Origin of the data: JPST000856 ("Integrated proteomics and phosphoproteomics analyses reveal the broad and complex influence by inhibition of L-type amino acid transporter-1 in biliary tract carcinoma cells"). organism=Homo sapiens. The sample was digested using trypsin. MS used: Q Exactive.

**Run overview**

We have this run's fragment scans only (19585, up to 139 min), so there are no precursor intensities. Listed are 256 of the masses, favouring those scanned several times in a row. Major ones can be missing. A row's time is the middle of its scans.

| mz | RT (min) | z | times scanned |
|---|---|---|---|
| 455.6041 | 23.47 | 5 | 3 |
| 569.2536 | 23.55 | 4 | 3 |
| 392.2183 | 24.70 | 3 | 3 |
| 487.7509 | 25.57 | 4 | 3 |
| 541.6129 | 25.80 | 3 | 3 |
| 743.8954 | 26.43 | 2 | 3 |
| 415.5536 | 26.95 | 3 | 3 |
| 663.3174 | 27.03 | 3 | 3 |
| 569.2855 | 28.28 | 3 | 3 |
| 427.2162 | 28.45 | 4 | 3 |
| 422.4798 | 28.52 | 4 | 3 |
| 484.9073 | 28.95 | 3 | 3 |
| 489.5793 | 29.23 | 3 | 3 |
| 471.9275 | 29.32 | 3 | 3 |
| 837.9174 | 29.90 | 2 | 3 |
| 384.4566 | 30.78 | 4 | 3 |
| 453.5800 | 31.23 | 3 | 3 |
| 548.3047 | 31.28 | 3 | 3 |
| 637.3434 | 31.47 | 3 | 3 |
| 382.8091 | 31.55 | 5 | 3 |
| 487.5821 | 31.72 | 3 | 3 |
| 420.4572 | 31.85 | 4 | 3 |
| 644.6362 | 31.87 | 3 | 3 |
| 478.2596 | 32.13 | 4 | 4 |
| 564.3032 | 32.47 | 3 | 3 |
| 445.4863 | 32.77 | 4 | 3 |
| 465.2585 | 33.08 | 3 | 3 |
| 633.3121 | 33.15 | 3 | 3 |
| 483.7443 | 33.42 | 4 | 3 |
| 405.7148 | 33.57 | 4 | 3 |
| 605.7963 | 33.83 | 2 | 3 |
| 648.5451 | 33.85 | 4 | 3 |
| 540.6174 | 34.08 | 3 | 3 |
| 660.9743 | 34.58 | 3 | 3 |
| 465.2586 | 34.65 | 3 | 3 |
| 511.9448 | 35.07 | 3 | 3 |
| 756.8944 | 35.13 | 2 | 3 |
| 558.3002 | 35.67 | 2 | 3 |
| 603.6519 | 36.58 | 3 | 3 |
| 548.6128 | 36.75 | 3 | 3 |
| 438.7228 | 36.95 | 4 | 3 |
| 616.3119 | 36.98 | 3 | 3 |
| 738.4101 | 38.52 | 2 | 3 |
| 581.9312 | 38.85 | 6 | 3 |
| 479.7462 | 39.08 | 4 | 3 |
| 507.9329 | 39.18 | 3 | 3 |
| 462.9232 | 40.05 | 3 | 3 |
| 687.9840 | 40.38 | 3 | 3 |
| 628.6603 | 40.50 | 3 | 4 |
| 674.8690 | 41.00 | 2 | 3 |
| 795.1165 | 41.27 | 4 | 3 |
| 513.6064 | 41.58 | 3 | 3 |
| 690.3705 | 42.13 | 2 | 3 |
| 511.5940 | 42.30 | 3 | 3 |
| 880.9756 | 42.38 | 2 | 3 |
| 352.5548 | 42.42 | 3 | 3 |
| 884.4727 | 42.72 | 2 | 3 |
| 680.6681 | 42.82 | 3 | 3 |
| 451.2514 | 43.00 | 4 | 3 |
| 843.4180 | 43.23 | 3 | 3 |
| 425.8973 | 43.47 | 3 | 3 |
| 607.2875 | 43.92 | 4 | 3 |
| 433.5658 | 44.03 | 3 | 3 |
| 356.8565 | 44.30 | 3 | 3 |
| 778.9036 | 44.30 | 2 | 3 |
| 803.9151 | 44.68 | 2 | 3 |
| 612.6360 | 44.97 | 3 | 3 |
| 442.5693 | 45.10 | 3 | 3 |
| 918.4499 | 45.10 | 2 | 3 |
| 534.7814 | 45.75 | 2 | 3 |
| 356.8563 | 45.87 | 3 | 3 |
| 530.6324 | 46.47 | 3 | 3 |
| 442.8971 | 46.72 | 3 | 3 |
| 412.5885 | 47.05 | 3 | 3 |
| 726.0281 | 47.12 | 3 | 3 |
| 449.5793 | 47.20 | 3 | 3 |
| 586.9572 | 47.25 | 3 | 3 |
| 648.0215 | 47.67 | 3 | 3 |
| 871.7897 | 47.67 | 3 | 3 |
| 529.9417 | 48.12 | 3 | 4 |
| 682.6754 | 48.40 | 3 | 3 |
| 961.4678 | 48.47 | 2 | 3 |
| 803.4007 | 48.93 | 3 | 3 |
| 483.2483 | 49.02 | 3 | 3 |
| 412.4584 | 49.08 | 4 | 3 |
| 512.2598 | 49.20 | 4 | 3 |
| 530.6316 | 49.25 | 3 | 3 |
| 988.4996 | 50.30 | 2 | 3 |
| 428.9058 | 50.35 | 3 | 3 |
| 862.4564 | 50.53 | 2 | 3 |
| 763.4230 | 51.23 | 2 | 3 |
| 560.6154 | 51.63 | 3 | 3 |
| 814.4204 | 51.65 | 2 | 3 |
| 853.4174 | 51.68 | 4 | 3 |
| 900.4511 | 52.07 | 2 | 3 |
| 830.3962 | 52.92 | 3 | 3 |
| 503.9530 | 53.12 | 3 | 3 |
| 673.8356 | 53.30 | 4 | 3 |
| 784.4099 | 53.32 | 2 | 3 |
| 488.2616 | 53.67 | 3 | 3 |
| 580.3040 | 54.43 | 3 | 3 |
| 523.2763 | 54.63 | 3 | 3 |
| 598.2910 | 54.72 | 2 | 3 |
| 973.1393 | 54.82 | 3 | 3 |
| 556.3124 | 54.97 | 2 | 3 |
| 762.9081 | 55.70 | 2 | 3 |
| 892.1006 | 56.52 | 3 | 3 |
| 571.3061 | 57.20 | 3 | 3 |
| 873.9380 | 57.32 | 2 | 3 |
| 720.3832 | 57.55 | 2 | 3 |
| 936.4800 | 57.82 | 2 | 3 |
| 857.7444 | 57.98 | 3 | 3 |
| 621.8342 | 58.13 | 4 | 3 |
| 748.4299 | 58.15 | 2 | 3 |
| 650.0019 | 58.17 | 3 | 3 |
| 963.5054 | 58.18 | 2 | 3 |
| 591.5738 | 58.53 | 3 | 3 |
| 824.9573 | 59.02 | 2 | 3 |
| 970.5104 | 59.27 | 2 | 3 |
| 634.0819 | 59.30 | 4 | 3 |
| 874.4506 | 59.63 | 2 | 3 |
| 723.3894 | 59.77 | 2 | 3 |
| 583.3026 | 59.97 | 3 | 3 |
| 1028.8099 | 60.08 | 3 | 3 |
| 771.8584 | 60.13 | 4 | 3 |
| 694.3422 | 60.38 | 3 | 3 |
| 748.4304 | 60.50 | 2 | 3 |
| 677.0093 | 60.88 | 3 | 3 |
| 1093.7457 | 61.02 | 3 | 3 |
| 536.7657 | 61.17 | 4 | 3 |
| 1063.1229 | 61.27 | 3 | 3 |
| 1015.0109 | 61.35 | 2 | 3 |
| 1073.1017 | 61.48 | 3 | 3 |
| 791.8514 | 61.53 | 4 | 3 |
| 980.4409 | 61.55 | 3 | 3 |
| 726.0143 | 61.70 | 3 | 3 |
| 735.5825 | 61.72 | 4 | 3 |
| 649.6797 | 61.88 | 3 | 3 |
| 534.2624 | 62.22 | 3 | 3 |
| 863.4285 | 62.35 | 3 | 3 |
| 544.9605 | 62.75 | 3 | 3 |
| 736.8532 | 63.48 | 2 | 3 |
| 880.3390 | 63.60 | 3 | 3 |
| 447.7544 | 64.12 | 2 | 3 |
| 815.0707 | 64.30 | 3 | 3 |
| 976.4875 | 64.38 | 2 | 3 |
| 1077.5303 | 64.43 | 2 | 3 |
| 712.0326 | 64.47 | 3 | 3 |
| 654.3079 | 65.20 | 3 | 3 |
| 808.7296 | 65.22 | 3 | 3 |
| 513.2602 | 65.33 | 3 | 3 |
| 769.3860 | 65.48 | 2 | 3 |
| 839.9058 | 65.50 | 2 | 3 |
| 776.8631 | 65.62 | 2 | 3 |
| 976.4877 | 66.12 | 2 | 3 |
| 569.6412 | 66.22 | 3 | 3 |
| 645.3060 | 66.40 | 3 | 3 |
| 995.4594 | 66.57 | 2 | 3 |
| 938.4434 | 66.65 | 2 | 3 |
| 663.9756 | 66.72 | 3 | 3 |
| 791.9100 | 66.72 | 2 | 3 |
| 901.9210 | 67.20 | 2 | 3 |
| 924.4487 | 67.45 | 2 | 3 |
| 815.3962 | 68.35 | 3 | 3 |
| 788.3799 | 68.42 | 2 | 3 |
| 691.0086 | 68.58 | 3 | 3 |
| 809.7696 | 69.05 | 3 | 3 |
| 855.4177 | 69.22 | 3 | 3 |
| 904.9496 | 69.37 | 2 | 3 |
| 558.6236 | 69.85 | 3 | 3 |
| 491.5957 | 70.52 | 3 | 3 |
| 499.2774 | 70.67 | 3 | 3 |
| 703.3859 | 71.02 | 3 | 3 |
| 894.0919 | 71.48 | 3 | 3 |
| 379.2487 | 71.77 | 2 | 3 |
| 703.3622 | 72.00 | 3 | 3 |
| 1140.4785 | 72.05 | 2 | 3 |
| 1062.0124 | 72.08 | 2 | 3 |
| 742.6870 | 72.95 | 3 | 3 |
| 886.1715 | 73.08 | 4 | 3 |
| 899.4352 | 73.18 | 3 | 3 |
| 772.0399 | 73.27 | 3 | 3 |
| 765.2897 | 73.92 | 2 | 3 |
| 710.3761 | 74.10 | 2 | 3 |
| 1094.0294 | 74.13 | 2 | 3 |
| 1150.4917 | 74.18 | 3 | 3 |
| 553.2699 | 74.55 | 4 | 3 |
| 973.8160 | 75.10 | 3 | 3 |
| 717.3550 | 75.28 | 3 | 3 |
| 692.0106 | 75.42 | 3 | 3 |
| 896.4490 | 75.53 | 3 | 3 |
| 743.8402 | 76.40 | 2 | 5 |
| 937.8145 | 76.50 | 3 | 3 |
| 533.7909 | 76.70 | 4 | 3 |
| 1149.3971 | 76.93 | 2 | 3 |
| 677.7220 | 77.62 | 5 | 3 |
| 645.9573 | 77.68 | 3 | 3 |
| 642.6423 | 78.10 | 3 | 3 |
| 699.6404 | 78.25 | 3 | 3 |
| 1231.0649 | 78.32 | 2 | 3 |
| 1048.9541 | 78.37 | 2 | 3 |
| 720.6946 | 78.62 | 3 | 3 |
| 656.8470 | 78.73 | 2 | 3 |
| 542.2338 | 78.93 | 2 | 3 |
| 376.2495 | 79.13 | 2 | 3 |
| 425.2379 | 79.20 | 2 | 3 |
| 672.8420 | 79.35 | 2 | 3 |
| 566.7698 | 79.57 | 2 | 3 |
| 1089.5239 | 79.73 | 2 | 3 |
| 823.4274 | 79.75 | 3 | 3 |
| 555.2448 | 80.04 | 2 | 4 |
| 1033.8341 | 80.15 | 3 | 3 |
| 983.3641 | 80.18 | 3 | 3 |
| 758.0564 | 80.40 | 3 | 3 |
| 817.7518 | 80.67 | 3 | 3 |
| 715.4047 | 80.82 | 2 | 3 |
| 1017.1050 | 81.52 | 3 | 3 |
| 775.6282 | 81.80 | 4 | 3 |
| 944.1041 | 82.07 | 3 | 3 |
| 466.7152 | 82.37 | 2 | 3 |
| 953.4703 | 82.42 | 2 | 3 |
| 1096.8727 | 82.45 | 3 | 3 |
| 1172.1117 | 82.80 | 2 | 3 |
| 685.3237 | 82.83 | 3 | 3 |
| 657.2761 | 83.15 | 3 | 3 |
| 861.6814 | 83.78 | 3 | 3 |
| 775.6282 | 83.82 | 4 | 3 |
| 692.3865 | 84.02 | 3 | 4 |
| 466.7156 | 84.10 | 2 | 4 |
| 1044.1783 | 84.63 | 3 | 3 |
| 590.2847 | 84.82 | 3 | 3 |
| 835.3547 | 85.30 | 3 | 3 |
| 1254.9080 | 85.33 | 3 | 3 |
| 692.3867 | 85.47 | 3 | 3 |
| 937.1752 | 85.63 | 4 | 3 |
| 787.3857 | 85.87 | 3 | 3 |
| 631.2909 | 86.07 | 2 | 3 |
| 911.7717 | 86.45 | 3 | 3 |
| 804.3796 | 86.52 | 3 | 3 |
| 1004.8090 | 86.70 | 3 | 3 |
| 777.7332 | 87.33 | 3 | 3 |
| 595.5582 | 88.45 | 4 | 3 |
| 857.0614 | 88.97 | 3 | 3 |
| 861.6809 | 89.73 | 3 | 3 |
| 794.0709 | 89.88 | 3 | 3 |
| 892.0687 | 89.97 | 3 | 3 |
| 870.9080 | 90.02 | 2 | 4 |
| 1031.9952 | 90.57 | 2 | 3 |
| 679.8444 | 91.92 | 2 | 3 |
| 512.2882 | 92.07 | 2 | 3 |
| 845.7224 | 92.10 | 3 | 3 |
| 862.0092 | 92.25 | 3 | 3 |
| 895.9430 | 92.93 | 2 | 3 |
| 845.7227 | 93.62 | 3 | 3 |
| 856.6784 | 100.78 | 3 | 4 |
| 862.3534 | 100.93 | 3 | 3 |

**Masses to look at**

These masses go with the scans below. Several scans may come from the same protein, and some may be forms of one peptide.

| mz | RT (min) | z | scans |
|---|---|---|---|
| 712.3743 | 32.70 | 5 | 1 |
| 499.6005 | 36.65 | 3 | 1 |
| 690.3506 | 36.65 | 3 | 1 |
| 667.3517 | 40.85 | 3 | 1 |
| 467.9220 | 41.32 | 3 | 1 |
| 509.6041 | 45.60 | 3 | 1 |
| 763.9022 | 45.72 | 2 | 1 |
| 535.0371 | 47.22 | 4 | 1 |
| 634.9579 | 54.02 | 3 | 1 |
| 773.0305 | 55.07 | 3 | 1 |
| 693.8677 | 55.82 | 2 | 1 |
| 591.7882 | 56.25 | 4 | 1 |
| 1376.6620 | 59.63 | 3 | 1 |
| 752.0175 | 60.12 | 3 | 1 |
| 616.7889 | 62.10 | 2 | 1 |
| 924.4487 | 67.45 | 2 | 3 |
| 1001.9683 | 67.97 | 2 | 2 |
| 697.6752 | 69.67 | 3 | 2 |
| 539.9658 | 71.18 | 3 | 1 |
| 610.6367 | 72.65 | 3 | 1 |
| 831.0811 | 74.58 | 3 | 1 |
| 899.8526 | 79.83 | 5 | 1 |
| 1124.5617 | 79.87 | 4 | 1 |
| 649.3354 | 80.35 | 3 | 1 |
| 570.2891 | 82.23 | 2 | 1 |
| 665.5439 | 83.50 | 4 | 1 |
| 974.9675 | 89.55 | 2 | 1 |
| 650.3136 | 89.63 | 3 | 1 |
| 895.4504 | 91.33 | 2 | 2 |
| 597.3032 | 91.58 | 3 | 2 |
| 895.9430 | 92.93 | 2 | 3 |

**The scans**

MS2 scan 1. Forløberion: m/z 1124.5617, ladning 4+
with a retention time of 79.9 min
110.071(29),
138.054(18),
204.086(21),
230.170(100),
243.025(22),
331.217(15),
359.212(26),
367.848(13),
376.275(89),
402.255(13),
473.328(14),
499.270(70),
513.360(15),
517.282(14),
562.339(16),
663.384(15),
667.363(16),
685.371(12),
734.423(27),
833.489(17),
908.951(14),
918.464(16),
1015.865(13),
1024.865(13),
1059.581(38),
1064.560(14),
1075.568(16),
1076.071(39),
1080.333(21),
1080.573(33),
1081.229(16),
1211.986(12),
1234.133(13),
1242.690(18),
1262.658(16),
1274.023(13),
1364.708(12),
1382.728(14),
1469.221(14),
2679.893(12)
Ion assignments: 376.275 is y1 +K[TMT6plex], 562.339 is y3 +AD, 663.384 is y4 +T, 734.423 is y5 +A, 833.489 is y6 +V, 1059.581 is y8 +PE, 359.212 is b1 +[TMT6plex]-E, 499.270 is b3-H3PO4, 667.363 is b5-H3PO4, 1262.658 is b11-H3PO4, 908.951 is b16-H3PO4^2+, 331.217 is a1, 402.255 is a2, 110.071 is imm H, 230.170 is whole tag
Candidates, best first:
#1 [TMT6plex]-EAS[Phospho]PAPLAQGEPGREDLPTRLPALGEAHVS[Phospho]PEVATADK[TMT6plex], fair
#2 [TMT6plex]-EAS[Phospho]PAPLAQGEPGREDLPT[Phospho]RLPALGEAHVSPEVATADK[TMT6plex], speculative
The fragments leave the site open.

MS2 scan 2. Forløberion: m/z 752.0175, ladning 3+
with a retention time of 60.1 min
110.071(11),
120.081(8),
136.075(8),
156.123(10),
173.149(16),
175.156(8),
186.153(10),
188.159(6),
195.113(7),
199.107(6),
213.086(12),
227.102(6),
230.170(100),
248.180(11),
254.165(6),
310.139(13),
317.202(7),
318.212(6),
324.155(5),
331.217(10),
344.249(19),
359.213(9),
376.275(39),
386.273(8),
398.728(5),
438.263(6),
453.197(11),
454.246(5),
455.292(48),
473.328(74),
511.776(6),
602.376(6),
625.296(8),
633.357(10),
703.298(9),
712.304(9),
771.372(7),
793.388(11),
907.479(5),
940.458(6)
Ion assignments: 376.275 is y1 +K[TMT6plex], 473.328 is y2 +P, 633.357 is y3 +C[Carbamidomethyl], 793.388 is y4 +C[Carbamidomethyl], 940.458 is y5 +F, 625.296 is y8^2+ +PPD, 386.273 is b1 +[TMT6plex]-R, 455.292 is b2-H3PO4, 907.479 is b6-H3PO4, 454.246 is b6-H3PO4^2+, 310.139 is PPD internal, 324.155 is PPE internal, 453.197 is PPEE internal, 120.081 is imm F, 230.170 is whole tag
Candidates, best first:
#1 [TMT6plex]-RS[Phospho]PPEEPPDFC[Carbamidomethyl]C[Carbamidomethyl]PK[TMT6plex], firm

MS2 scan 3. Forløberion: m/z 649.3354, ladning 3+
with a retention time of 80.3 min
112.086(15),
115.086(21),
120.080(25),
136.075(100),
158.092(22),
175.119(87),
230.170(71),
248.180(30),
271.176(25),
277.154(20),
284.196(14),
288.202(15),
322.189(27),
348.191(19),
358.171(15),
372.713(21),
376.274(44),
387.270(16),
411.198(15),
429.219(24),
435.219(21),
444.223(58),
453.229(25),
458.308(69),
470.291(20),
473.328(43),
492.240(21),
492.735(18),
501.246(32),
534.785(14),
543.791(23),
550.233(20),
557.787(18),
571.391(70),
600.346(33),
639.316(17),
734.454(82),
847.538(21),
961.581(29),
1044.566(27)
Ion assignments: 175.119 is y1 +R, 288.202 is y2 +L, 387.270 is y3 +V, 458.308 is y4 +A, 571.391 is y5 +L, 734.454 is y6 +Y, 847.538 is y7 +L, 961.581 is y8 +N, 550.233 is b7^2+, 158.092 is y1-NH3, 271.176 is y2-NH3, 470.291 is b2-NH3, 322.189 is b4-H3PO4^2+, 444.223 is b6-H3PO4^2+, 501.246 is b7-H3PO4^2+, 557.787 is b8-H3PO4^2+, 639.316 is b9-H3PO4^2+, 277.154 is LY internal, 284.196 is LAV internal, 348.191 is YLA internal, 112.086 is imm R-NH3, 136.075 is imm Y, 230.170 is whole tag
Candidates, best first:
#1 [TMT6plex]-RTSS[Phospho]EDNLYLAVLR, fair
#2 [TMT6plex]-RTS[Phospho]SEDNLYLAVLR, speculative
#3 [TMT6plex]-RT[Phospho]SSEDNLYLAVLR, speculative
The fragments leave the site open.

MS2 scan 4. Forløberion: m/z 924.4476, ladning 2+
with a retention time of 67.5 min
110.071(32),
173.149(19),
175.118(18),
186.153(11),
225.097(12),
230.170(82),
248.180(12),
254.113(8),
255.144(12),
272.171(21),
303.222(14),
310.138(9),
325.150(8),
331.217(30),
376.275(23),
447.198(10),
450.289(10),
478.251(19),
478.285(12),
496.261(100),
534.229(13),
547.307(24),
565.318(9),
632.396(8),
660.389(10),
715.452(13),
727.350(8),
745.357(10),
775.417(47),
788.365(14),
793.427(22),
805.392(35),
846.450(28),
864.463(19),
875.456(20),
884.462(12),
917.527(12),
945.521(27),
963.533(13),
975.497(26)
Ion assignments: 175.118 is y1 +R, 272.171 is y2 +P, 496.261 is y4 +HS, 805.392 is y7 +PPD, 975.497 is y9 +AV, 331.217 is b1 +[TMT6plex]-T, 478.285 is b2 +F, 255.144 is y2-NH3, 478.251 is y4-H2O, 788.365 is y7-NH3, 547.307 is b3-H3PO4, 660.389 is b4-H3PO4, 775.417 is b5-H3PO4, 846.450 is b6-H3PO4, 945.521 is b7-H3PO4, 303.222 is a1, 450.289 is a2, 875.456 is parent-H3PO4^2+, 225.097 is HS internal, 310.138 is PPD internal, 447.198 is PPDH internal, 534.229 is PPDHS internal, 110.071 is imm H, 230.170 is whole tag
Candidates, best first:
#1 [TMT6plex]-TFS[Phospho]LDAVPPDHSPR, firm

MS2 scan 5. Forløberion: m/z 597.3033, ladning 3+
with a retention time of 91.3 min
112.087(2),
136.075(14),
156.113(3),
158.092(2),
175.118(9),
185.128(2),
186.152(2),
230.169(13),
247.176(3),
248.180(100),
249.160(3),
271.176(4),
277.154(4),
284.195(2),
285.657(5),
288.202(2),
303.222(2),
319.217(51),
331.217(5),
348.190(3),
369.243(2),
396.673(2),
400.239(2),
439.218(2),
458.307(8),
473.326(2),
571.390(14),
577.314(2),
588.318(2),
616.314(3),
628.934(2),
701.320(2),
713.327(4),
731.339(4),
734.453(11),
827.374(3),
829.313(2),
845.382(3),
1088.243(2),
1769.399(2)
Ion assignments: 175.118 is y1 +R, 288.202 is y2 +L, 458.307 is y4 +AV, 571.390 is y5 +L, 734.453 is y6 +Y, 331.217 is b1 +[TMT6plex]-T, 829.313 is b5, 158.092 is y1-NH3, 271.176 is y2-NH3, 400.239 is b2-H3PO4, 616.314 is b4-H3PO4, 731.339 is b5-H3PO4, 845.382 is b6-H3PO4, 303.222 is a1, 284.195 is LAV internal, 348.190 is YLA internal, 112.087 is imm R-NH3, 136.075 is imm Y, 230.169 is whole tag
Candidates, best first:
#1 [TMT6plex]-TS[Phospho]SEDNLYLAVLR, fair
#2 [TMT6plex]-TSS[Phospho]EDNLYLAVLR, speculative
The fragments leave the site open.

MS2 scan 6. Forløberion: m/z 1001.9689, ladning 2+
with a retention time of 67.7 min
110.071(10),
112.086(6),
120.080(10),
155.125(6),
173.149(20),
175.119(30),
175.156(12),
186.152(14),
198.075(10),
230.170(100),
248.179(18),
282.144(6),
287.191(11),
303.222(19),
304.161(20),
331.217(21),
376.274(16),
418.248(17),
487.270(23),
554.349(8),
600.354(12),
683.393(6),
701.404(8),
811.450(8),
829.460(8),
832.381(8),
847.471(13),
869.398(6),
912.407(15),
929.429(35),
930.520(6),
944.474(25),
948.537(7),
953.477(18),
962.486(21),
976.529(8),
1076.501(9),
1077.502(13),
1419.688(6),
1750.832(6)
Ion assignments: 175.119 is y1 +R, 304.161 is y2 +E, 832.381 is y7, 929.429 is y8 +P, 1076.501 is y9 +F, 331.217 is b1 +[TMT6plex]-T, 418.248 is b2 +S, 912.407 is y8-NH3, 487.270 is b3-H3PO4, 600.354 is b4-H3PO4, 701.404 is b5-H3PO4, 829.460 is b6-H3PO4, 976.529 is b7-H3PO4, 303.222 is a1, 282.144 is PPS internal, 112.086 is imm R-NH3, 120.080 is imm F, 230.170 is whole tag
Candidates, best first:
#1 [TMT6plex]-TSS[Phospho]LTQFPPSQSEER, fair
#2 [TMT6plex]-TSSLT[Phospho]QFPPSQSEER, speculative
The fragments leave the site open.

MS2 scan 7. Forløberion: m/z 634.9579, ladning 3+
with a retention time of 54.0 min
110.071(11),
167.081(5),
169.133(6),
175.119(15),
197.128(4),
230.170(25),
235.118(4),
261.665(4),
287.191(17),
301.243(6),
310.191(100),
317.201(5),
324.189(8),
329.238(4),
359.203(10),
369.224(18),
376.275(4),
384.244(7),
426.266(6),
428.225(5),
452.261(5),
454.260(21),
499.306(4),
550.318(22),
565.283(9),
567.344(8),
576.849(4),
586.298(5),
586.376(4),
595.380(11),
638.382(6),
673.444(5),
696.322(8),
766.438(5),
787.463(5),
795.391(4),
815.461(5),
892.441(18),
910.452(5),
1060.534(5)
Ion assignments: 175.119 is y1 +R, 369.224 is y3 +PP, 317.201 is b1 +[TMT6plex]-S, 454.260 is b2 +H, 567.344 is b3 +I, 638.382 is b4 +A, 766.438 is b5 +Q, 452.261 is y4-H3PO4, 426.266 is a2, 110.071 is imm H, 230.170 is whole tag
Candidates, best first:
#1 [TMT6plex]-SHIAQWS[Phospho]PHT[Phospho]PPR, firm

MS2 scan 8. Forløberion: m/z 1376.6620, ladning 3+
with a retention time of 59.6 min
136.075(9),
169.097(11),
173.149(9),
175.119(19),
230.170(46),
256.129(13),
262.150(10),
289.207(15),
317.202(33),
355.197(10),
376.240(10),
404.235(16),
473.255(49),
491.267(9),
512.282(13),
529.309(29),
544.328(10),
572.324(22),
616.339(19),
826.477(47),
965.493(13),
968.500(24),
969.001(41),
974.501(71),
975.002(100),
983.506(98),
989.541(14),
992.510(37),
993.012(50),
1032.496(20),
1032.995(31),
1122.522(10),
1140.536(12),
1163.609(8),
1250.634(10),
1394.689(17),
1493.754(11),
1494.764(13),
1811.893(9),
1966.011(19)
Ion assignments: no assignments
Candidates, best first: unassigned

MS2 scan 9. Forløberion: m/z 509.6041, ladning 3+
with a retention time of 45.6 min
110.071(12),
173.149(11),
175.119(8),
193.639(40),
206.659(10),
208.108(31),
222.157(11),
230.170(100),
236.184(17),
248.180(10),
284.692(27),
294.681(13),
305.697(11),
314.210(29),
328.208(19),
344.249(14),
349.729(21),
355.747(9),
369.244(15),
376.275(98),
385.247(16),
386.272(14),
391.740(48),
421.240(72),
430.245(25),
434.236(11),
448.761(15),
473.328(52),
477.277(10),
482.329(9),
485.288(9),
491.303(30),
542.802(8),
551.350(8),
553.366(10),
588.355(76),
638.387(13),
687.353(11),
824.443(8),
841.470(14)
Ion assignments: 376.275 is y1 +K[TMT6plex], 491.303 is y2 +D, 588.355 is y3 +P, 294.681 is y3^2+, 386.272 is b1 +[TMT6plex]-R, 193.639 is b1^2+, 482.329 is b2-NH3, 284.692 is b3-H3PO4^2+, 328.208 is b4-H3PO4^2+, 841.470 is b6-H3PO4, 421.240 is b6-H3PO4^2+, 230.170 is whole tag
Candidates, best first:
#1 [TMT6plex]-RIS[Phospho]SADPDK[TMT6plex], good
#2 [TMT6plex]-RISS[Phospho]ADPDK[TMT6plex], speculative
The fragments leave the site open.

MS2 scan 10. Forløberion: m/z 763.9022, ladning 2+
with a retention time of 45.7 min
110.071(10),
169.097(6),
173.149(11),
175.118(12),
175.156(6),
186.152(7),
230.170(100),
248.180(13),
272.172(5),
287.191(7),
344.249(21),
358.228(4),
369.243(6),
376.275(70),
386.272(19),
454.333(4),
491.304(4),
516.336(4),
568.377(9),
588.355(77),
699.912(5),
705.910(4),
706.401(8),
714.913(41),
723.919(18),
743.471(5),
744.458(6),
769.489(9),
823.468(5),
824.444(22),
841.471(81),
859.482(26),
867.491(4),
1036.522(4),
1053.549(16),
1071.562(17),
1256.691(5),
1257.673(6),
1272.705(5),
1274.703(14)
The same neutral mass as scan 9, at another charge and at about the same time. The peaks in common include that scan's b1, y1, y2 and y3.
Ion assignments: 376.275 is y1 +K[TMT6plex], 491.304 is y2 +D, 588.355 is y3 +P, 386.272 is b1 +[TMT6plex]-R, 568.377 is b3-H3PO4, 841.471 is b6-H3PO4, 1053.549 is b8-H3PO4, 714.913 is parent-H3PO4^2+, 230.170 is whole tag
Candidates, best first:
#1 [TMT6plex]-RIS[Phospho]SADPDK[TMT6plex], tentative
#2 [TMT6plex]-RISS[Phospho]ADPDK[TMT6plex], tentative
The fragments leave the site open.

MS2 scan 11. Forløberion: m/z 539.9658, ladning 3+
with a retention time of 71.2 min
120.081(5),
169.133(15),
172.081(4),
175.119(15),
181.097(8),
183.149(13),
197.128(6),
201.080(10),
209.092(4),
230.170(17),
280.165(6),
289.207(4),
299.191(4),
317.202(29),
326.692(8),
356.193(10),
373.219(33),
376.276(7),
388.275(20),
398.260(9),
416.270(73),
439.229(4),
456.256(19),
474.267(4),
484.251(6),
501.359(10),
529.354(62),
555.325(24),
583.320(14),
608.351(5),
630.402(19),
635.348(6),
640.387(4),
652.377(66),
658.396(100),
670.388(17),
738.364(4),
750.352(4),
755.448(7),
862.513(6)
Ion assignments: 175.119 is y1 +R, 373.219 is y3 +PT, 750.352 is y6 +PVT[Phospho], 317.202 is b1 +[TMT6plex]-S, 416.270 is b2 +V, 529.354 is b3 +I, 658.396 is b4 +E, 755.448 is b5 +P, 356.193 is y3-NH3, 456.256 is y4-H3PO4, 555.325 is y5-H3PO4, 652.377 is y6-H3PO4, 326.692 is y6-H3PO4^2+, 862.513 is y8-H3PO4, 398.260 is b2-H2O, 640.387 is b4-H2O, 289.207 is a1, 388.275 is a2, 501.359 is a3, 630.402 is a4, 169.133 is PV-CO internal, 197.128 is PV internal, 230.170 is whole tag
Candidates, best first:
#1 [TMT6plex]-SVIEPLPVT[Phospho]PTR, firm

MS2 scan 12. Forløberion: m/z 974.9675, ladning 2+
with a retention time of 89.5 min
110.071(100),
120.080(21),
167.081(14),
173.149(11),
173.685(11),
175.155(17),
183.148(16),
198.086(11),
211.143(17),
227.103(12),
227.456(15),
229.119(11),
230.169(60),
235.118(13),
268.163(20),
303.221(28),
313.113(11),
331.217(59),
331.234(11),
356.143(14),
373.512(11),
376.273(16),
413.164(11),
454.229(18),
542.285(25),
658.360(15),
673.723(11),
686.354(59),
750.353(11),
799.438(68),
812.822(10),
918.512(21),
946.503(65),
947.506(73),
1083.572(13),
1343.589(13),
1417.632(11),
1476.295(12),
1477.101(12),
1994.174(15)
Ion assignments: 331.217 is b1 +[TMT6plex]-T, 686.354 is b4 +PEE, 799.438 is b5 +L, 946.503 is b6 +F, 1083.572 is b7 +H, 542.285 is b7^2+, 229.119 is y2-NH3, 303.221 is a1, 658.360 is a4, 918.512 is a6, 183.148 is PL-CO internal, 211.143 is PL internal, 227.103 is PE internal, 235.118 is HP internal, 268.163 is PLG internal, 356.143 is PEE internal, 454.229 is PLGAD internal, 110.071 is imm H, 120.080 is imm F, 230.169 is whole tag, 947.506 is b6 isotope
Candidates, best first:
#1 [TMT6plex]-TPEELFHPLGADS[Phospho]QV, good

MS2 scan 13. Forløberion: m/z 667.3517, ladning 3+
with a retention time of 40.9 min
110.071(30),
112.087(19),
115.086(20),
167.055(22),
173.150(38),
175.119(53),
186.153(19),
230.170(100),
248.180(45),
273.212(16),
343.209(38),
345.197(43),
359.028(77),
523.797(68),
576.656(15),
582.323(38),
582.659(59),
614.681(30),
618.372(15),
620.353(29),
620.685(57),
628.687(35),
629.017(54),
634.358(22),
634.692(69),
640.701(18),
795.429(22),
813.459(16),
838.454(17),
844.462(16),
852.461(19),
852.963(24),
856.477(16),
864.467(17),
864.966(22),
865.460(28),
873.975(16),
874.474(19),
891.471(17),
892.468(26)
Ion assignments: 175.119 is y1 +R, 343.209 is y3 +PA, 345.197 is b1 +[TMT6plex]-D, 523.797 is b6^2+, 634.358 is parent-H3PO4^3+, 112.087 is imm R-NH3, 230.170 is whole tag, 634.692 is parent-H3PO4^3+ isotope
Candidates, best first:
#1 [TMT6plex]-DAGK[TMT6plex]TDS[Phospho]SSLRPAR selected as M+1, speculative
#2 [TMT6plex]-DAGK[TMT6plex]TDSSS[Phospho]LRPAR selected as M+1, speculative
#3 [TMT6plex]-DAGK[TMT6plex]TDSS[Phospho]SLRPAR selected as M+1, speculative
#4 [TMT6plex]-DAGK[TMT6plex]T[Phospho]DSSSLRPAR selected as M+1, speculative
The fragments leave the site open.

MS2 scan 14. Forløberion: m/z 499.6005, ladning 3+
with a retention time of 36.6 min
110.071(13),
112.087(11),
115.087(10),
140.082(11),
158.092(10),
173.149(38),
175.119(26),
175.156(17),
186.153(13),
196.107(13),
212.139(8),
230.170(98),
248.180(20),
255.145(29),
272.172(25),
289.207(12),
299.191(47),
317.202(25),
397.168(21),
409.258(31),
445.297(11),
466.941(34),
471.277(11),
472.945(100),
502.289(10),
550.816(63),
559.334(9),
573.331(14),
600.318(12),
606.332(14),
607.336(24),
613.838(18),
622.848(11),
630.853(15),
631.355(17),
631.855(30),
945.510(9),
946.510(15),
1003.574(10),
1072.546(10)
Ion assignments: 175.119 is y1 +R, 272.172 is y2 +P, 409.258 is y5^2+ +TSK[TMT6plex], 1003.574 is y7 +GE, 502.289 is y7^2+, 550.816 is y8^2+ +P, 397.168 is b1 +[TMT6plex]-S[Phospho], 158.092 is y1-NH3, 255.145 is y2-NH3, 466.941 is parent-H3PO4^3+, 112.087 is imm R-NH3, 230.170 is whole tag
Candidates, best first:
#1 [TMT6plex]-S[Phospho]PGETSK[TMT6plex]PR, good

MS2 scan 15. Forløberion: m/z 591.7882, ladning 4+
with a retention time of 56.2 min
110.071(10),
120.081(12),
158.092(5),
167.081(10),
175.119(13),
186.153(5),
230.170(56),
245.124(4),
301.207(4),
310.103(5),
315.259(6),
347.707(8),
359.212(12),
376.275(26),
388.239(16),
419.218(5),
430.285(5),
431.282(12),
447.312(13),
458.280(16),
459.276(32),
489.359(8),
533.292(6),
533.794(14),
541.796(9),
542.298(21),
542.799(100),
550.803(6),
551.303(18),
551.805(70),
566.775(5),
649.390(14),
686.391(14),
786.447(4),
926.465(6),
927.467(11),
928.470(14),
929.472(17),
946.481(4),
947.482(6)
Ion assignments: 376.275 is y1 +K[TMT6plex], 489.359 is y2 +L, 649.390 is y3 +C[Carbamidomethyl], 786.447 is y4 +H, 566.775 is y7^2+ +AC[Carbamidomethyl]D, 301.207 is b1 +[TMT6plex]-A, 388.239 is b2 +S, 459.276 is b3 +A, 431.282 is a3, 110.071 is imm H, 230.170 is whole tag
Candidates, best first:
#1 [TMT6plex]-ASAPS[Phospho]PNAQVAC[Carbamidomethyl]DHC[Carbamidomethyl]LK[TMT6plex], firm

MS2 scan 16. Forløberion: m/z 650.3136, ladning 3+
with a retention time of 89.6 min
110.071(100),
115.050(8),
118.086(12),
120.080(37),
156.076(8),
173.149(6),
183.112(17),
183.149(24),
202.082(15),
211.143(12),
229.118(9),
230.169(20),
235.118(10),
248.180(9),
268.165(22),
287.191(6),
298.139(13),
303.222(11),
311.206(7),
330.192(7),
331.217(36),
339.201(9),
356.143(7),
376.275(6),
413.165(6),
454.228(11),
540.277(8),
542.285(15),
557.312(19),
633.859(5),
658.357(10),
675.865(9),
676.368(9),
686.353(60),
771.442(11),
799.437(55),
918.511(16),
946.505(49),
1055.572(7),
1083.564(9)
Same neutral mass as scan 12, in a different charge state and at about the same time. The peaks in common include scan 12's b1, b4, b5, b6, b7 and b7^2+.
Ion assignments: 118.086 is y1 +V, 331.217 is b1 +[TMT6plex]-T, 557.312 is b3 +PE, 686.353 is b4 +E, 799.437 is b5 +L, 946.505 is b6 +F, 1083.564 is b7 +H, 542.285 is b7^2+, 675.865 is b10^2+ +PLG, 229.118 is y2-NH3, 303.222 is a1, 658.357 is a4, 771.442 is a5, 918.511 is a6, 1055.572 is a7, 183.149 is PL-CO internal, 211.143 is PL internal, 235.118 is HP internal, 268.165 is PLG internal, 339.201 is PLGA internal, 356.143 is PEE internal, 454.228 is PLGAD internal, 110.071 is imm H, 120.080 is imm F, 230.169 is whole tag, 676.368 is b10^2+ isotope
Candidates, best first:
#1 [TMT6plex]-TPEELFHPLGADS[Phospho]QV, firm

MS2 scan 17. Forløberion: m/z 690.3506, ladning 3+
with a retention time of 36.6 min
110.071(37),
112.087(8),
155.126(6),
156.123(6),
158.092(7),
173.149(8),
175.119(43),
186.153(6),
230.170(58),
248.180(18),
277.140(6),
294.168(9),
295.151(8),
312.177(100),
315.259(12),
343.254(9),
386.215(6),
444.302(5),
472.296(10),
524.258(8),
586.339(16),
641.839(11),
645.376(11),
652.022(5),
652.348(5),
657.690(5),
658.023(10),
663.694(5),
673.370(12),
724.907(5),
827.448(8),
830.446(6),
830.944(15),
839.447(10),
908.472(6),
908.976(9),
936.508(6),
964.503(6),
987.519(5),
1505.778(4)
Ion assignments: 175.119 is y1 +R, 312.177 is y2 +H, 524.258 is y4 +PD, 343.254 is b1 +[TMT6plex]-L, 472.296 is b2 +E, 586.339 is b3 +N, 673.370 is b4 +S, 827.448 is b6 +PG, 964.503 is b7 +H, 158.092 is y1-NH3, 294.168 is y2-H2O, 295.151 is y2-NH3, 830.446 is b12-H3PO4^2+, 315.259 is a1, 444.302 is a2, 645.376 is a4, 936.508 is a7, 657.690 is parent-H3PO4^3+, 110.071 is imm H, 112.087 is imm R-NH3, 230.170 is whole tag, 658.023 is parent-H3PO4^3+ isotope
Candidates, best first:
#1 [TMT6plex]-LENSPGHGK[TMT6plex]S[Phospho]PDHR, firm

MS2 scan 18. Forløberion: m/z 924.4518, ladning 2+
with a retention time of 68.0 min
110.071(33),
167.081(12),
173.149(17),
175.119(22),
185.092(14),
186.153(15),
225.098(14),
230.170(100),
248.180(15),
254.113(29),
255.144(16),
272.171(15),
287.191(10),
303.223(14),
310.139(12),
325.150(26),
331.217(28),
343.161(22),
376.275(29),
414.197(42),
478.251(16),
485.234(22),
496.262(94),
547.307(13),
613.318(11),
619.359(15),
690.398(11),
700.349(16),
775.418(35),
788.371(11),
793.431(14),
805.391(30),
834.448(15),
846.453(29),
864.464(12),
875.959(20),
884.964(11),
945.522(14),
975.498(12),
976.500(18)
Same precursor as scan 4. Recurring here: scan 4's b1, y1, y2, y4, y7 and y9.
Ion assignments: 175.119 is y1 +R, 272.171 is y2 +P, 496.262 is y4 +HS, 805.391 is y7 +PPD, 975.498 is y9 +AV, 331.217 is b1 +[TMT6plex]-T, 255.144 is y2-NH3, 478.251 is y4-H2O, 788.371 is y7-NH3, 547.307 is b3-H3PO4, 775.418 is b5-H3PO4, 846.453 is b6-H3PO4, 945.522 is b7-H3PO4, 303.223 is a1, 167.081 is SP-H2O internal, 185.092 is SP internal, 225.098 is HS internal, 310.139 is PPD internal, 110.071 is imm H, 230.170 is whole tag
Candidates, best first:
#1 [TMT6plex]-TFS[Phospho]LDAVPPDHSPR, firm

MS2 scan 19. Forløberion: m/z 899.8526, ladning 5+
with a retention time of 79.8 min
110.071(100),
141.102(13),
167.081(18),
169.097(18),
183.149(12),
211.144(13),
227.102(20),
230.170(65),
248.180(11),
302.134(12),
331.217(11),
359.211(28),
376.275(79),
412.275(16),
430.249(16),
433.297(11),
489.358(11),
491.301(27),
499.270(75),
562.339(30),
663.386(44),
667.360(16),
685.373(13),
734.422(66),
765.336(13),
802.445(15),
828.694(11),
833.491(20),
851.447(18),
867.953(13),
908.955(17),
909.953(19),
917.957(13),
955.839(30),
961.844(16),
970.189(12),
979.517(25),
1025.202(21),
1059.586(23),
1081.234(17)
Ion assignments: 376.275 is y1 +K[TMT6plex], 491.301 is y2 +D, 562.339 is y3 +A, 663.386 is y4 +T, 734.422 is y5 +A, 833.491 is y6 +V, 1059.586 is y8 +PE, 359.211 is b1 +[TMT6plex]-E, 430.249 is b2 +A, 765.336 is b5 +S[Phospho]PA, 499.270 is b3-H3PO4, 667.360 is b5-H3PO4, 851.447 is b15-H3PO4^2+, 908.955 is b16-H3PO4^2+, 331.217 is a1, 141.102 is PA-CO internal, 169.097 is PA internal, 183.149 is PL-CO internal, 211.144 is PL internal, 227.102 is EP internal, 110.071 is imm H, 230.170 is whole tag
Candidates, best first:
#1 [TMT6plex]-EAS[Phospho]PAPLAQGEPGREDLPTRLPALGEAHVS[Phospho]PEVATADK[TMT6plex], fair
#2 [TMT6plex]-EAS[Phospho]PAPLAQGEPGREDLPT[Phospho]RLPALGEAHVSPEVATADK[TMT6plex], speculative
The fragments leave the site open.

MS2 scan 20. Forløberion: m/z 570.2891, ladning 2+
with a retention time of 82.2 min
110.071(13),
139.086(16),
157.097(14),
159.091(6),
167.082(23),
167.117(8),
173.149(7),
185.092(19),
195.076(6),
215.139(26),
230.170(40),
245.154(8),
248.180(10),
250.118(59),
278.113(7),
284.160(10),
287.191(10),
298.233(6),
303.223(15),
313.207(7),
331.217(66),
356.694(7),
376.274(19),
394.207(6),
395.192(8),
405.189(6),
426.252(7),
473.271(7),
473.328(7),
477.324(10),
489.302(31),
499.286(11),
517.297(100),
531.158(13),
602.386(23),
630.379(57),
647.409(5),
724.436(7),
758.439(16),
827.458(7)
Ion assignments: 215.139 is y2 +PV, 331.217 is b1 +[TMT6plex]-T, 517.297 is b2 +W, 630.379 is b3 +L, 758.439 is b4 +Q, 284.160 is y3-H3PO4, 499.286 is b2-H2O, 827.458 is b5-H3PO4, 303.223 is a1, 489.302 is a2, 602.386 is a3, 159.091 is imm W, 230.170 is whole tag
Candidates, best first:
#1 [TMT6plex]-TWLQS[Phospho]PV, firm

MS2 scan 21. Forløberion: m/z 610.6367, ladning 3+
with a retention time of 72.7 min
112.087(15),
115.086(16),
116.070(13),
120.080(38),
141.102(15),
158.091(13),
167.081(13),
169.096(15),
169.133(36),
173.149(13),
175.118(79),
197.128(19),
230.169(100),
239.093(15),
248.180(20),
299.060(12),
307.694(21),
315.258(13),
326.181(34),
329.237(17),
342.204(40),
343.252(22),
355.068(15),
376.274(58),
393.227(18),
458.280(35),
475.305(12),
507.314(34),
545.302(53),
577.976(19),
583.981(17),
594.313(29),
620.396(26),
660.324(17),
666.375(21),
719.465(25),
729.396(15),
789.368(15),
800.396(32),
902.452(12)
Ion assignments: 175.118 is y1 +R, 545.302 is y5, 660.324 is y6 +D, 789.368 is y7 +E, 902.452 is y8 +L, 343.252 is b1 +[TMT6plex]-L, 458.280 is b2 +D, 307.694 is b3^2+ +R, 158.091 is y1-NH3, 326.181 is y3-NH3, 342.204 is b4-H3PO4^2+, 594.313 is b8-H3PO4^2+, 315.258 is a1, 577.976 is parent-H3PO4^3+, 141.102 is PA-CO internal, 169.096 is PA internal, 112.087 is imm R-NH3, 120.080 is imm F, 230.169 is whole tag
Candidates, best first:
#1 [TMT6plex]-LDRS[Phospho]FLEDTTPAR, firm

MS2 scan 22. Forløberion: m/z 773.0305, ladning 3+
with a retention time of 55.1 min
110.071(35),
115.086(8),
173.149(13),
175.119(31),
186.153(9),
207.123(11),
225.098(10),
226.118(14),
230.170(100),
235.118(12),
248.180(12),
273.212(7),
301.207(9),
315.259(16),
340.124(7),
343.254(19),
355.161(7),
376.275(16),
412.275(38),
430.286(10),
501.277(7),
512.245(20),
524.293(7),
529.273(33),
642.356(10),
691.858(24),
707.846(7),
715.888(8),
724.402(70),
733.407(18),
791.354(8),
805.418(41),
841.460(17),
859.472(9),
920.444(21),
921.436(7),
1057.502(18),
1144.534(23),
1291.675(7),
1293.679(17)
Ion assignments: 175.119 is y1 +R, 529.273 is y4 +PQE, 642.356 is y5 +L, 805.418 is y6 +Y, 920.444 is y7 +D, 1057.502 is y8 +H, 1144.534 is y9 +S, 343.254 is b1 +[TMT6plex]-L, 512.245 is y4-NH3, 412.275 is b2-H3PO4, 841.460 is b7-H3PO4, 707.846 is b12-H3PO4^2+, 315.259 is a1, 207.123 is PH-CO internal, 225.098 is HS internal, 226.118 is PQ internal, 235.118 is PH internal, 340.124 is SHD internal, 355.161 is PQE internal, 110.071 is imm H, 230.170 is whole tag
Candidates, best first:
#1 [TMT6plex]-LS[Phospho]PSTSGPHSHDYLPQER, tentative
#2 [TMT6plex]-LSPS[Phospho]TSGPHSHDYLPQER, speculative
#3 [TMT6plex]-LSPST[Phospho]SGPHSHDYLPQER, speculative
#4 [TMT6plex]-LSPSTS[Phospho]GPHSHDYLPQER, speculative
The fragments leave the site open.

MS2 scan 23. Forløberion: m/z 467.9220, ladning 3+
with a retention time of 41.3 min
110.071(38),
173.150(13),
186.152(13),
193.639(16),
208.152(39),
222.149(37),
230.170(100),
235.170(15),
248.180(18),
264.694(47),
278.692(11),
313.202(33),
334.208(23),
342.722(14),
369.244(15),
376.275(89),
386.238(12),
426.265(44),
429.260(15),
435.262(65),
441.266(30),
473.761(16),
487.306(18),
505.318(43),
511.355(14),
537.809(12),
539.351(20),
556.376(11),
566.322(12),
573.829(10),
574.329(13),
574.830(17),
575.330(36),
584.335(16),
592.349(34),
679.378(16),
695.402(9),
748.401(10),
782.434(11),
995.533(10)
Ion assignments: 376.275 is y1 +K[TMT6plex], 505.318 is y2 +E, 592.349 is y3 +S, 679.378 is y4 +S, 193.639 is b1^2+ +[TMT6plex]-R, 222.149 is b2^2+ +G, 556.376 is b3 +L, 278.692 is b3^2+, 487.306 is y2-H2O, 748.401 is y5-H3PO4, 426.265 is b2-NH3, 539.351 is b3-NH3, 313.202 is b4-H3PO4^2+, 435.262 is parent-H3PO4^3+, 230.170 is whole tag
Candidates, best first:
#1 [TMT6plex]-RGLS[Phospho]SSEK[TMT6plex], firm

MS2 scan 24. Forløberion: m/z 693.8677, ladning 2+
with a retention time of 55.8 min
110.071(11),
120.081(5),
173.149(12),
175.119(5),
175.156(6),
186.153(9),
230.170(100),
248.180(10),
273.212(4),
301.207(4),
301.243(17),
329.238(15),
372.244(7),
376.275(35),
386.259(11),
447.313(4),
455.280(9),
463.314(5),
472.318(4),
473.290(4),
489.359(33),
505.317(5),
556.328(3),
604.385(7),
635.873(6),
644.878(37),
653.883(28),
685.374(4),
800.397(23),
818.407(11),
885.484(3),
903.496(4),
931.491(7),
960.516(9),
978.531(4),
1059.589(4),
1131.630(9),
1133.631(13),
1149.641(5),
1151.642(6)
Ion assignments: 376.275 is y1 +K[TMT6plex], 505.317 is y2 +E, 301.207 is b1 +[TMT6plex]-A, 372.244 is b2 +A, 473.290 is b3 +T, 455.280 is b3-H2O, 556.328 is b4-H3PO4, 273.212 is a1, 644.878 is parent-H3PO4^2+, 230.170 is whole tag
Candidates, best first:
#1 [TMT6plex]-AATT[Phospho]LDEK[TMT6plex], fair
#2 [TMT6plex]-AAT[Phospho]TLDEK[TMT6plex], speculative
The fragments leave the site open.

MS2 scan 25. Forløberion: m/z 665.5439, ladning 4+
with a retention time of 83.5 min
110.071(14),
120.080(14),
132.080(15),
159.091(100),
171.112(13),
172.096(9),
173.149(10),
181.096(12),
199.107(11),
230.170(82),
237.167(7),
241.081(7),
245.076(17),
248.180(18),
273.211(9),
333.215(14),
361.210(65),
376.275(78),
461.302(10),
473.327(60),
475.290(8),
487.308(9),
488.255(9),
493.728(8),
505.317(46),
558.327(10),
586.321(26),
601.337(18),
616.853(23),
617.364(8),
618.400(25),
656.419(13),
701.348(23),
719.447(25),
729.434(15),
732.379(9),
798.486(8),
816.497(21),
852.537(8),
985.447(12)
Ion assignments: 376.275 is y1 +K[TMT6plex], 505.317 is y2 +E, 618.400 is y3 +L, 719.447 is y4 +T, 816.497 is y5 +P, 361.210 is b1 +[TMT6plex]-M, 586.321 is b3 +PQ, 701.348 is b4 +D, 487.308 is y2-H2O, 798.486 is y5-H2O, 333.215 is a1, 558.327 is a3, 171.112 is PT-CO internal, 181.096 is PT-H2O internal, 199.107 is PT internal, 245.076 is DE internal, 159.091 is imm W, 230.170 is whole tag
Candidates, best first:
#1 [TMT6plex]-MPQDGS[Phospho]DDEDEEWPTLEK[TMT6plex], good

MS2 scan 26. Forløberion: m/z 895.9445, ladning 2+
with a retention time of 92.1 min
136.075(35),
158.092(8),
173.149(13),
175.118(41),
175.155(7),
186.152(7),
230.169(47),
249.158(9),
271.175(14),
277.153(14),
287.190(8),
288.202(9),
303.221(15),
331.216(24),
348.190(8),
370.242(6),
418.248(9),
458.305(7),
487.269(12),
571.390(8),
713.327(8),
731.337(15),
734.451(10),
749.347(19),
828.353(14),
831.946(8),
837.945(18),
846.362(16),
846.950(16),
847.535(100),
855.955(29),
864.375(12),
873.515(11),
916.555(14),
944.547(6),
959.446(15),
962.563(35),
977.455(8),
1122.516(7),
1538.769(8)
Ion assignments: 175.118 is y1 +R, 288.202 is y2 +L, 458.305 is y4 +AV, 571.390 is y5 +L, 734.451 is y6 +Y, 847.535 is y7 +L, 331.216 is b1 +[TMT6plex]-T, 418.248 is b2 +S, 158.092 is y1-NH3, 271.175 is y2-NH3, 370.242 is y3-NH3, 944.547 is y8-NH3, 487.269 is b3-H3PO4, 731.337 is b5-H3PO4, 303.221 is a1, 249.158 is LY-CO internal, 277.153 is LY internal, 348.190 is YLA internal, 136.075 is imm Y, 230.169 is whole tag
Candidates, best first:
#1 [TMT6plex]-TSS[Phospho]EDNLYLAVLR selected as M+1, tentative
#2 [TMT6plex]-TSSEDN[Deamidated]LY[Phospho]LAVLR, tentative

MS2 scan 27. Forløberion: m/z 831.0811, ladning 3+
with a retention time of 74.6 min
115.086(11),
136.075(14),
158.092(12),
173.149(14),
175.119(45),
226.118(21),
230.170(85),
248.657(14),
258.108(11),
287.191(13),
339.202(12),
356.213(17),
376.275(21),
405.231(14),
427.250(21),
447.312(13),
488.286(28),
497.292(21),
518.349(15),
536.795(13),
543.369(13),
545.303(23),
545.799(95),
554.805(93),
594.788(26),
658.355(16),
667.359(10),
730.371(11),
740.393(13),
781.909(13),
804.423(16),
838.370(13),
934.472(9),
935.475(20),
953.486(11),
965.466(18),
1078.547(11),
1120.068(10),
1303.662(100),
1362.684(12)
Ion assignments: 175.119 is y1 +R, 545.303 is y4 +IQE, 965.466 is y7 +YQE, 1078.547 is y8 +L, 1303.662 is y10 +PQ, 287.191 is b1 +[TMT6plex]-G, 594.788 is b6^2+, 158.092 is y1-NH3, 356.213 is b2-H3PO4, 488.286 is b5-H3PO4^2+, 545.799 is b6-H3PO4^2+, 658.355 is b8-H3PO4^2+, 226.118 is PQ internal, 258.108 is QE internal, 339.202 is PQL internal, 136.075 is imm Y, 230.170 is whole tag
Candidates, best first:
#1 [TMT6plex]-GS[Phospho]FK[TMT6plex]DDPQLYQEIQER, firm

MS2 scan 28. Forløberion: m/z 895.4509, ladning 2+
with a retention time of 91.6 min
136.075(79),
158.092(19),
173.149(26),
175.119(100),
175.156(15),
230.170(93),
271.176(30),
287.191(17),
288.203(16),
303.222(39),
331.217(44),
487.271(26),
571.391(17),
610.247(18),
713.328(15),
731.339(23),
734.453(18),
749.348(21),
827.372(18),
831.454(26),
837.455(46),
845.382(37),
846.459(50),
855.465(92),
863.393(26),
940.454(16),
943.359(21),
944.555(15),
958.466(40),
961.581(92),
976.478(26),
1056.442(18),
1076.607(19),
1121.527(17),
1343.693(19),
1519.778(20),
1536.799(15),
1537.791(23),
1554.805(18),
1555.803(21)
Ion assignments: 175.119 is y1 +R, 288.203 is y2 +L, 571.391 is y5 +LAV, 734.453 is y6 +Y, 961.581 is y8 +NL, 1076.607 is y9 +D, 331.217 is b1 +[TMT6plex]-T, 943.359 is b6, 1056.442 is b7 +L, 158.092 is y1-NH3, 271.176 is y2-NH3, 944.555 is y8-NH3, 487.271 is b3-H3PO4, 731.339 is b5-H3PO4, 845.382 is b6-H3PO4, 958.466 is b7-H3PO4, 1121.527 is b8-H3PO4, 303.222 is a1, 846.459 is parent-H3PO4^2+, 136.075 is imm Y, 230.170 is whole tag
Candidates, best first:
#1 [TMT6plex]-TSS[Phospho]EDNLYLAVLR, fair
#2 [TMT6plex]-TS[Phospho]SEDNLYLAVLR, speculative
The fragments leave the site open.

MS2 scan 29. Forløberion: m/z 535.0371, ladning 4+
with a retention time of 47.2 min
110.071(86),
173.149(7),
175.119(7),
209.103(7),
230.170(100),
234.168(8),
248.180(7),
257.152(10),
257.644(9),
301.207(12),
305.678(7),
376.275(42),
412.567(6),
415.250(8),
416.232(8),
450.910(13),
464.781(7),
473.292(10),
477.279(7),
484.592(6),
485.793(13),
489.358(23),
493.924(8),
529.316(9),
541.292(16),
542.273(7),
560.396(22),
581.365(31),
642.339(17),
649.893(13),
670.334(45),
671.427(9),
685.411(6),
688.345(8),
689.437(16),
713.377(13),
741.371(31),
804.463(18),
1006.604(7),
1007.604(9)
Ion assignments: 376.275 is y1 +K[TMT6plex], 489.358 is y2 +L, 560.396 is y3 +A, 689.437 is y4 +E, 804.463 is y5 +D, 581.365 is y6^2+ +K[TMT6plex], 649.893 is y7^2+ +H, 685.411 is y8^2+ +A, 301.207 is b1 +[TMT6plex]-A, 416.232 is b2 +N[Deamidated], 671.427 is y4-H2O, 542.273 is b4-H3PO4, 670.334 is b5-H3PO4, 741.371 is b6-H3PO4, 209.103 is AH internal, 473.292 is K[TMT6plex]D internal, 110.071 is imm H, 230.170 is whole tag
Candidates, best first:
#1 [TMT6plex]-AN[Deamidated]S[Phospho]GQAHK[TMT6plex]DEALK[TMT6plex], tentative
#2 [TMT6plex]-ANS[Phospho]GQ[Deamidated]AHK[TMT6plex]DEALK[TMT6plex], speculative

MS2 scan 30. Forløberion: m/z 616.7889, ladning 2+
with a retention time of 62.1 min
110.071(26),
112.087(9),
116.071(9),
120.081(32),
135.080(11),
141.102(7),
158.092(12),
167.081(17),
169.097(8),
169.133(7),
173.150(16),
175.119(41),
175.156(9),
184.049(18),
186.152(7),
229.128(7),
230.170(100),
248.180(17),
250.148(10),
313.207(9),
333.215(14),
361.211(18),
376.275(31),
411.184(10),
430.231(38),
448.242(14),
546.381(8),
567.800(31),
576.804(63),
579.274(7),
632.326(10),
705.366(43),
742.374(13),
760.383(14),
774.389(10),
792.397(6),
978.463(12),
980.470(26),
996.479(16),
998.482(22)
Ion assignments: 175.119 is y1 +R, 705.366 is y6, 361.211 is b1 +[TMT6plex]-M, 158.092 is y1-NH3, 229.128 is y2-NH3, 774.389 is y7-H3PO4, 430.231 is b2-H3PO4, 742.374 is b5-H3PO4, 333.215 is a1, 567.800 is parent-H3PO4^2+, 112.087 is imm R-NH3, 120.081 is imm F, 230.170 is whole tag
Candidates, best first:
#1 [TMT6plex]-MS[Phospho]PSQFAR, good

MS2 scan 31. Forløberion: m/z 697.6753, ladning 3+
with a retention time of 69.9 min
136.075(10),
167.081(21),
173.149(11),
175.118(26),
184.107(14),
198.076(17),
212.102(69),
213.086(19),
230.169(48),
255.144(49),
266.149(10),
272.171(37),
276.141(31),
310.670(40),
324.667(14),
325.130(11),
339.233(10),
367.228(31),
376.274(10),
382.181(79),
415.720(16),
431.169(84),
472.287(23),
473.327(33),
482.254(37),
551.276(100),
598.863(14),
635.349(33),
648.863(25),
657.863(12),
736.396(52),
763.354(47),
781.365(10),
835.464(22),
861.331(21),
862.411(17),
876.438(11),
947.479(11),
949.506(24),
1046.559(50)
Ion assignments: 175.118 is y1 +R, 272.171 is y2 +P, 472.287 is y4 +SL, 635.349 is y5 +Y, 736.396 is y6 +T, 835.464 is y7 +V, 949.506 is y8 +N, 1046.559 is y9 +P, 367.228 is b1 +[TMT6plex]-H, 482.254 is b2 +D, 325.130 is b3^2+ +S[Phospho], 861.331 is b5 +PD, 431.169 is b5^2+, 255.144 is y2-NH3, 551.276 is b3-H3PO4, 276.141 is b3-H3PO4^2+, 324.667 is b4-H3PO4^2+, 763.354 is b5-H3PO4, 382.181 is b5-H3PO4^2+, 876.438 is b6-H3PO4, 947.479 is b7-H3PO4, 339.233 is a1, 184.107 is PN-CO internal, 212.102 is PN internal, 213.086 is PD internal, 136.075 is imm Y, 230.169 is whole tag
Candidates, best first:
#1 [TMT6plex]-HDS[Phospho]PDLAPNVTYSLPR, firm

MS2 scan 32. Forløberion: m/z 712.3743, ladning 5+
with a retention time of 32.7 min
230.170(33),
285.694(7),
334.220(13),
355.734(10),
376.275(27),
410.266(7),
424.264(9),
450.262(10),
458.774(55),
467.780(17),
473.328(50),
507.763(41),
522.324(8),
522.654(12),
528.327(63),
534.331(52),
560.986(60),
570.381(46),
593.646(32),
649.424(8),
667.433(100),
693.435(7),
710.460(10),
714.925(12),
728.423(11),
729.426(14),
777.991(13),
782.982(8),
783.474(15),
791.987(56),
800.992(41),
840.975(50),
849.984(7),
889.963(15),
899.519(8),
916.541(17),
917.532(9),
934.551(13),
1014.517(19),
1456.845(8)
Ion assignments: no assignments
Candidates, best first: no confident match

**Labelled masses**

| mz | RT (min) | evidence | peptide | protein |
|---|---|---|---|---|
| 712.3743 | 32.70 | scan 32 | no label | - |
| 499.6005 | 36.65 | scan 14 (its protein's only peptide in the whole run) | [TMT6plex]-S[Phospho]PGETSK[TMT6plex]PR | NSFL1C (rests on one peptide) |
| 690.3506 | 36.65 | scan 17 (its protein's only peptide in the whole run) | [TMT6plex]-LENSPGHGK[TMT6plex]S[Phospho]PDHR | AMOTL1 (rests on one peptide) |
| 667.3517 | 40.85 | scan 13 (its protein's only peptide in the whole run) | [TMT6plex]-DAGK[TMT6plex]TDS[Phospho]SSLRPAR selected as M+1 (only a guess) | AMOTL1, if the peptide is right (rests on one peptide) |
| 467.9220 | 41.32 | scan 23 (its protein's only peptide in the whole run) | [TMT6plex]-RGLS[Phospho]SSEK[TMT6plex] | ZZZ3 (rests on one peptide) |
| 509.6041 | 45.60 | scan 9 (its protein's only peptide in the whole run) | [TMT6plex]-RIS[Phospho]SADPDK[TMT6plex] (site uncertain) | KIF20B (rests on one peptide) |
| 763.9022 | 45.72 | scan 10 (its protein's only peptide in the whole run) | [TMT6plex]-RIS[Phospho]SADPDK[TMT6plex] (site uncertain) | KIF20B (rests on one peptide) |
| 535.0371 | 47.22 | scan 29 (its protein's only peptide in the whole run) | [TMT6plex]-AN[Deamidated]S[Phospho]GQAHK[TMT6plex]DEALK[TMT6plex] (uncertain) | AMOTL1 (rests on one peptide) |
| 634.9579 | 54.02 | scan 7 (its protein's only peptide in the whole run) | [TMT6plex]-SHIAQWS[Phospho]PHT[Phospho]PPR | IL6ST (rests on one peptide) |
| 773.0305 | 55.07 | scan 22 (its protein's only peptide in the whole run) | [TMT6plex]-LS[Phospho]PSTSGPHSHDYLPQER (site uncertain) | MOV10 (rests on one peptide) |
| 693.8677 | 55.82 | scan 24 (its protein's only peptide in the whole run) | [TMT6plex]-AATT[Phospho]LDEK[TMT6plex] (site uncertain) | DDX27 (rests on one peptide) |
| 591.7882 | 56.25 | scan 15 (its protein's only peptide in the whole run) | [TMT6plex]-ASAPS[Phospho]PNAQVAC[Carbamidomethyl]DHC[Carbamidomethyl]LK[TMT6plex] | TRIM25 (rests on one peptide) |
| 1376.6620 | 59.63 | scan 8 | no label | - |
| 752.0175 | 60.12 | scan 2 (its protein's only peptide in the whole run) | [TMT6plex]-RS[Phospho]PPEEPPDFC[Carbamidomethyl]C[Carbamidomethyl]PK[TMT6plex] | IKBKG (rests on one peptide) |
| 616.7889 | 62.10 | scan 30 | [TMT6plex]-MS[Phospho]PSQFAR | PATL1 |
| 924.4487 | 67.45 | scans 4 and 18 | [TMT6plex]-TFS[Phospho]LDAVPPDHSPR | RTKN |
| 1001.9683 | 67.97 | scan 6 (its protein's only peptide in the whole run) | [TMT6plex]-TSS[Phospho]LTQFPPSQSEER (site uncertain) | RANBP3 (rests on one peptide) |
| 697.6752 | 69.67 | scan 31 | [TMT6plex]-HDS[Phospho]PDLAPNVTYSLPR | BUD13 |
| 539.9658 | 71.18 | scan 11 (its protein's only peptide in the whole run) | [TMT6plex]-SVIEPLPVT[Phospho]PTR | PAK1 (rests on one peptide) |
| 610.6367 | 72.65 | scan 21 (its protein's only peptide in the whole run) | [TMT6plex]-LDRS[Phospho]FLEDTTPAR | RABL6 (rests on one peptide) |
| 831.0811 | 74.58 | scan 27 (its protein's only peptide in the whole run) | [TMT6plex]-GS[Phospho]FK[TMT6plex]DDPQLYQEIQER | ARHGEF16 (rests on one peptide) |
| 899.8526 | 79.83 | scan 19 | [TMT6plex]-EAS[Phospho]PAPLAQGEPGREDLPTRLPALGEAHVS[Phospho]PEVATADK[TMT6plex] (site uncertain) | PHRF1 |
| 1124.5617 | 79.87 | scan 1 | [TMT6plex]-EAS[Phospho]PAPLAQGEPGREDLPTRLPALGEAHVS[Phospho]PEVATADK[TMT6plex] (site uncertain) | PHRF1 |
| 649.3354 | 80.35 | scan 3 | [TMT6plex]-RTSS[Phospho]EDNLYLAVLR (site uncertain) | PLEC |
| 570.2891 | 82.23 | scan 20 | [TMT6plex]-TWLQS[Phospho]PV | RTKN |
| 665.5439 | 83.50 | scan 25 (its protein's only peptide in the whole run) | [TMT6plex]-MPQDGS[Phospho]DDEDEEWPTLEK[TMT6plex] | BYSL (rests on one peptide) |
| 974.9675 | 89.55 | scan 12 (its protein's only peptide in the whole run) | [TMT6plex]-TPEELFHPLGADS[Phospho]QV | SLC2A1 (rests on one peptide) |
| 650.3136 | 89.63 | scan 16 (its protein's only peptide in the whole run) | [TMT6plex]-TPEELFHPLGADS[Phospho]QV | SLC2A1 (rests on one peptide) |
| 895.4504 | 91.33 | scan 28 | [TMT6plex]-TSS[Phospho]EDNLYLAVLR (site uncertain) | PLEC |
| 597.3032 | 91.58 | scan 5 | [TMT6plex]-TS[Phospho]SEDNLYLAVLR (site uncertain) | PLEC |
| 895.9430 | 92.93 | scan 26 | [TMT6plex]-TSS[Phospho]EDNLYLAVLR selected as M+1 (modification uncertain) | PLEC |

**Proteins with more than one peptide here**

- Scans 3, 5, 26 and 28: 2 peptides of Isoform 4 of Plectin (PLEC, Q15149-4). These scans cover residues 18-31 of its 4547 residues.
- Scans 4, 18 and 20: 2 peptides of Rhotekin (RTKN, Q9BST9). These scans cover residues 518-531 and 557-563 of its 563 residues.
- Scans 17 and 29: 2 peptides of Angiomotin-like protein 1 (AMOTL1, Q8IY63). These scans cover residues 239-251 and 921-934 of its 956 residues. Scan 13 may belong here too.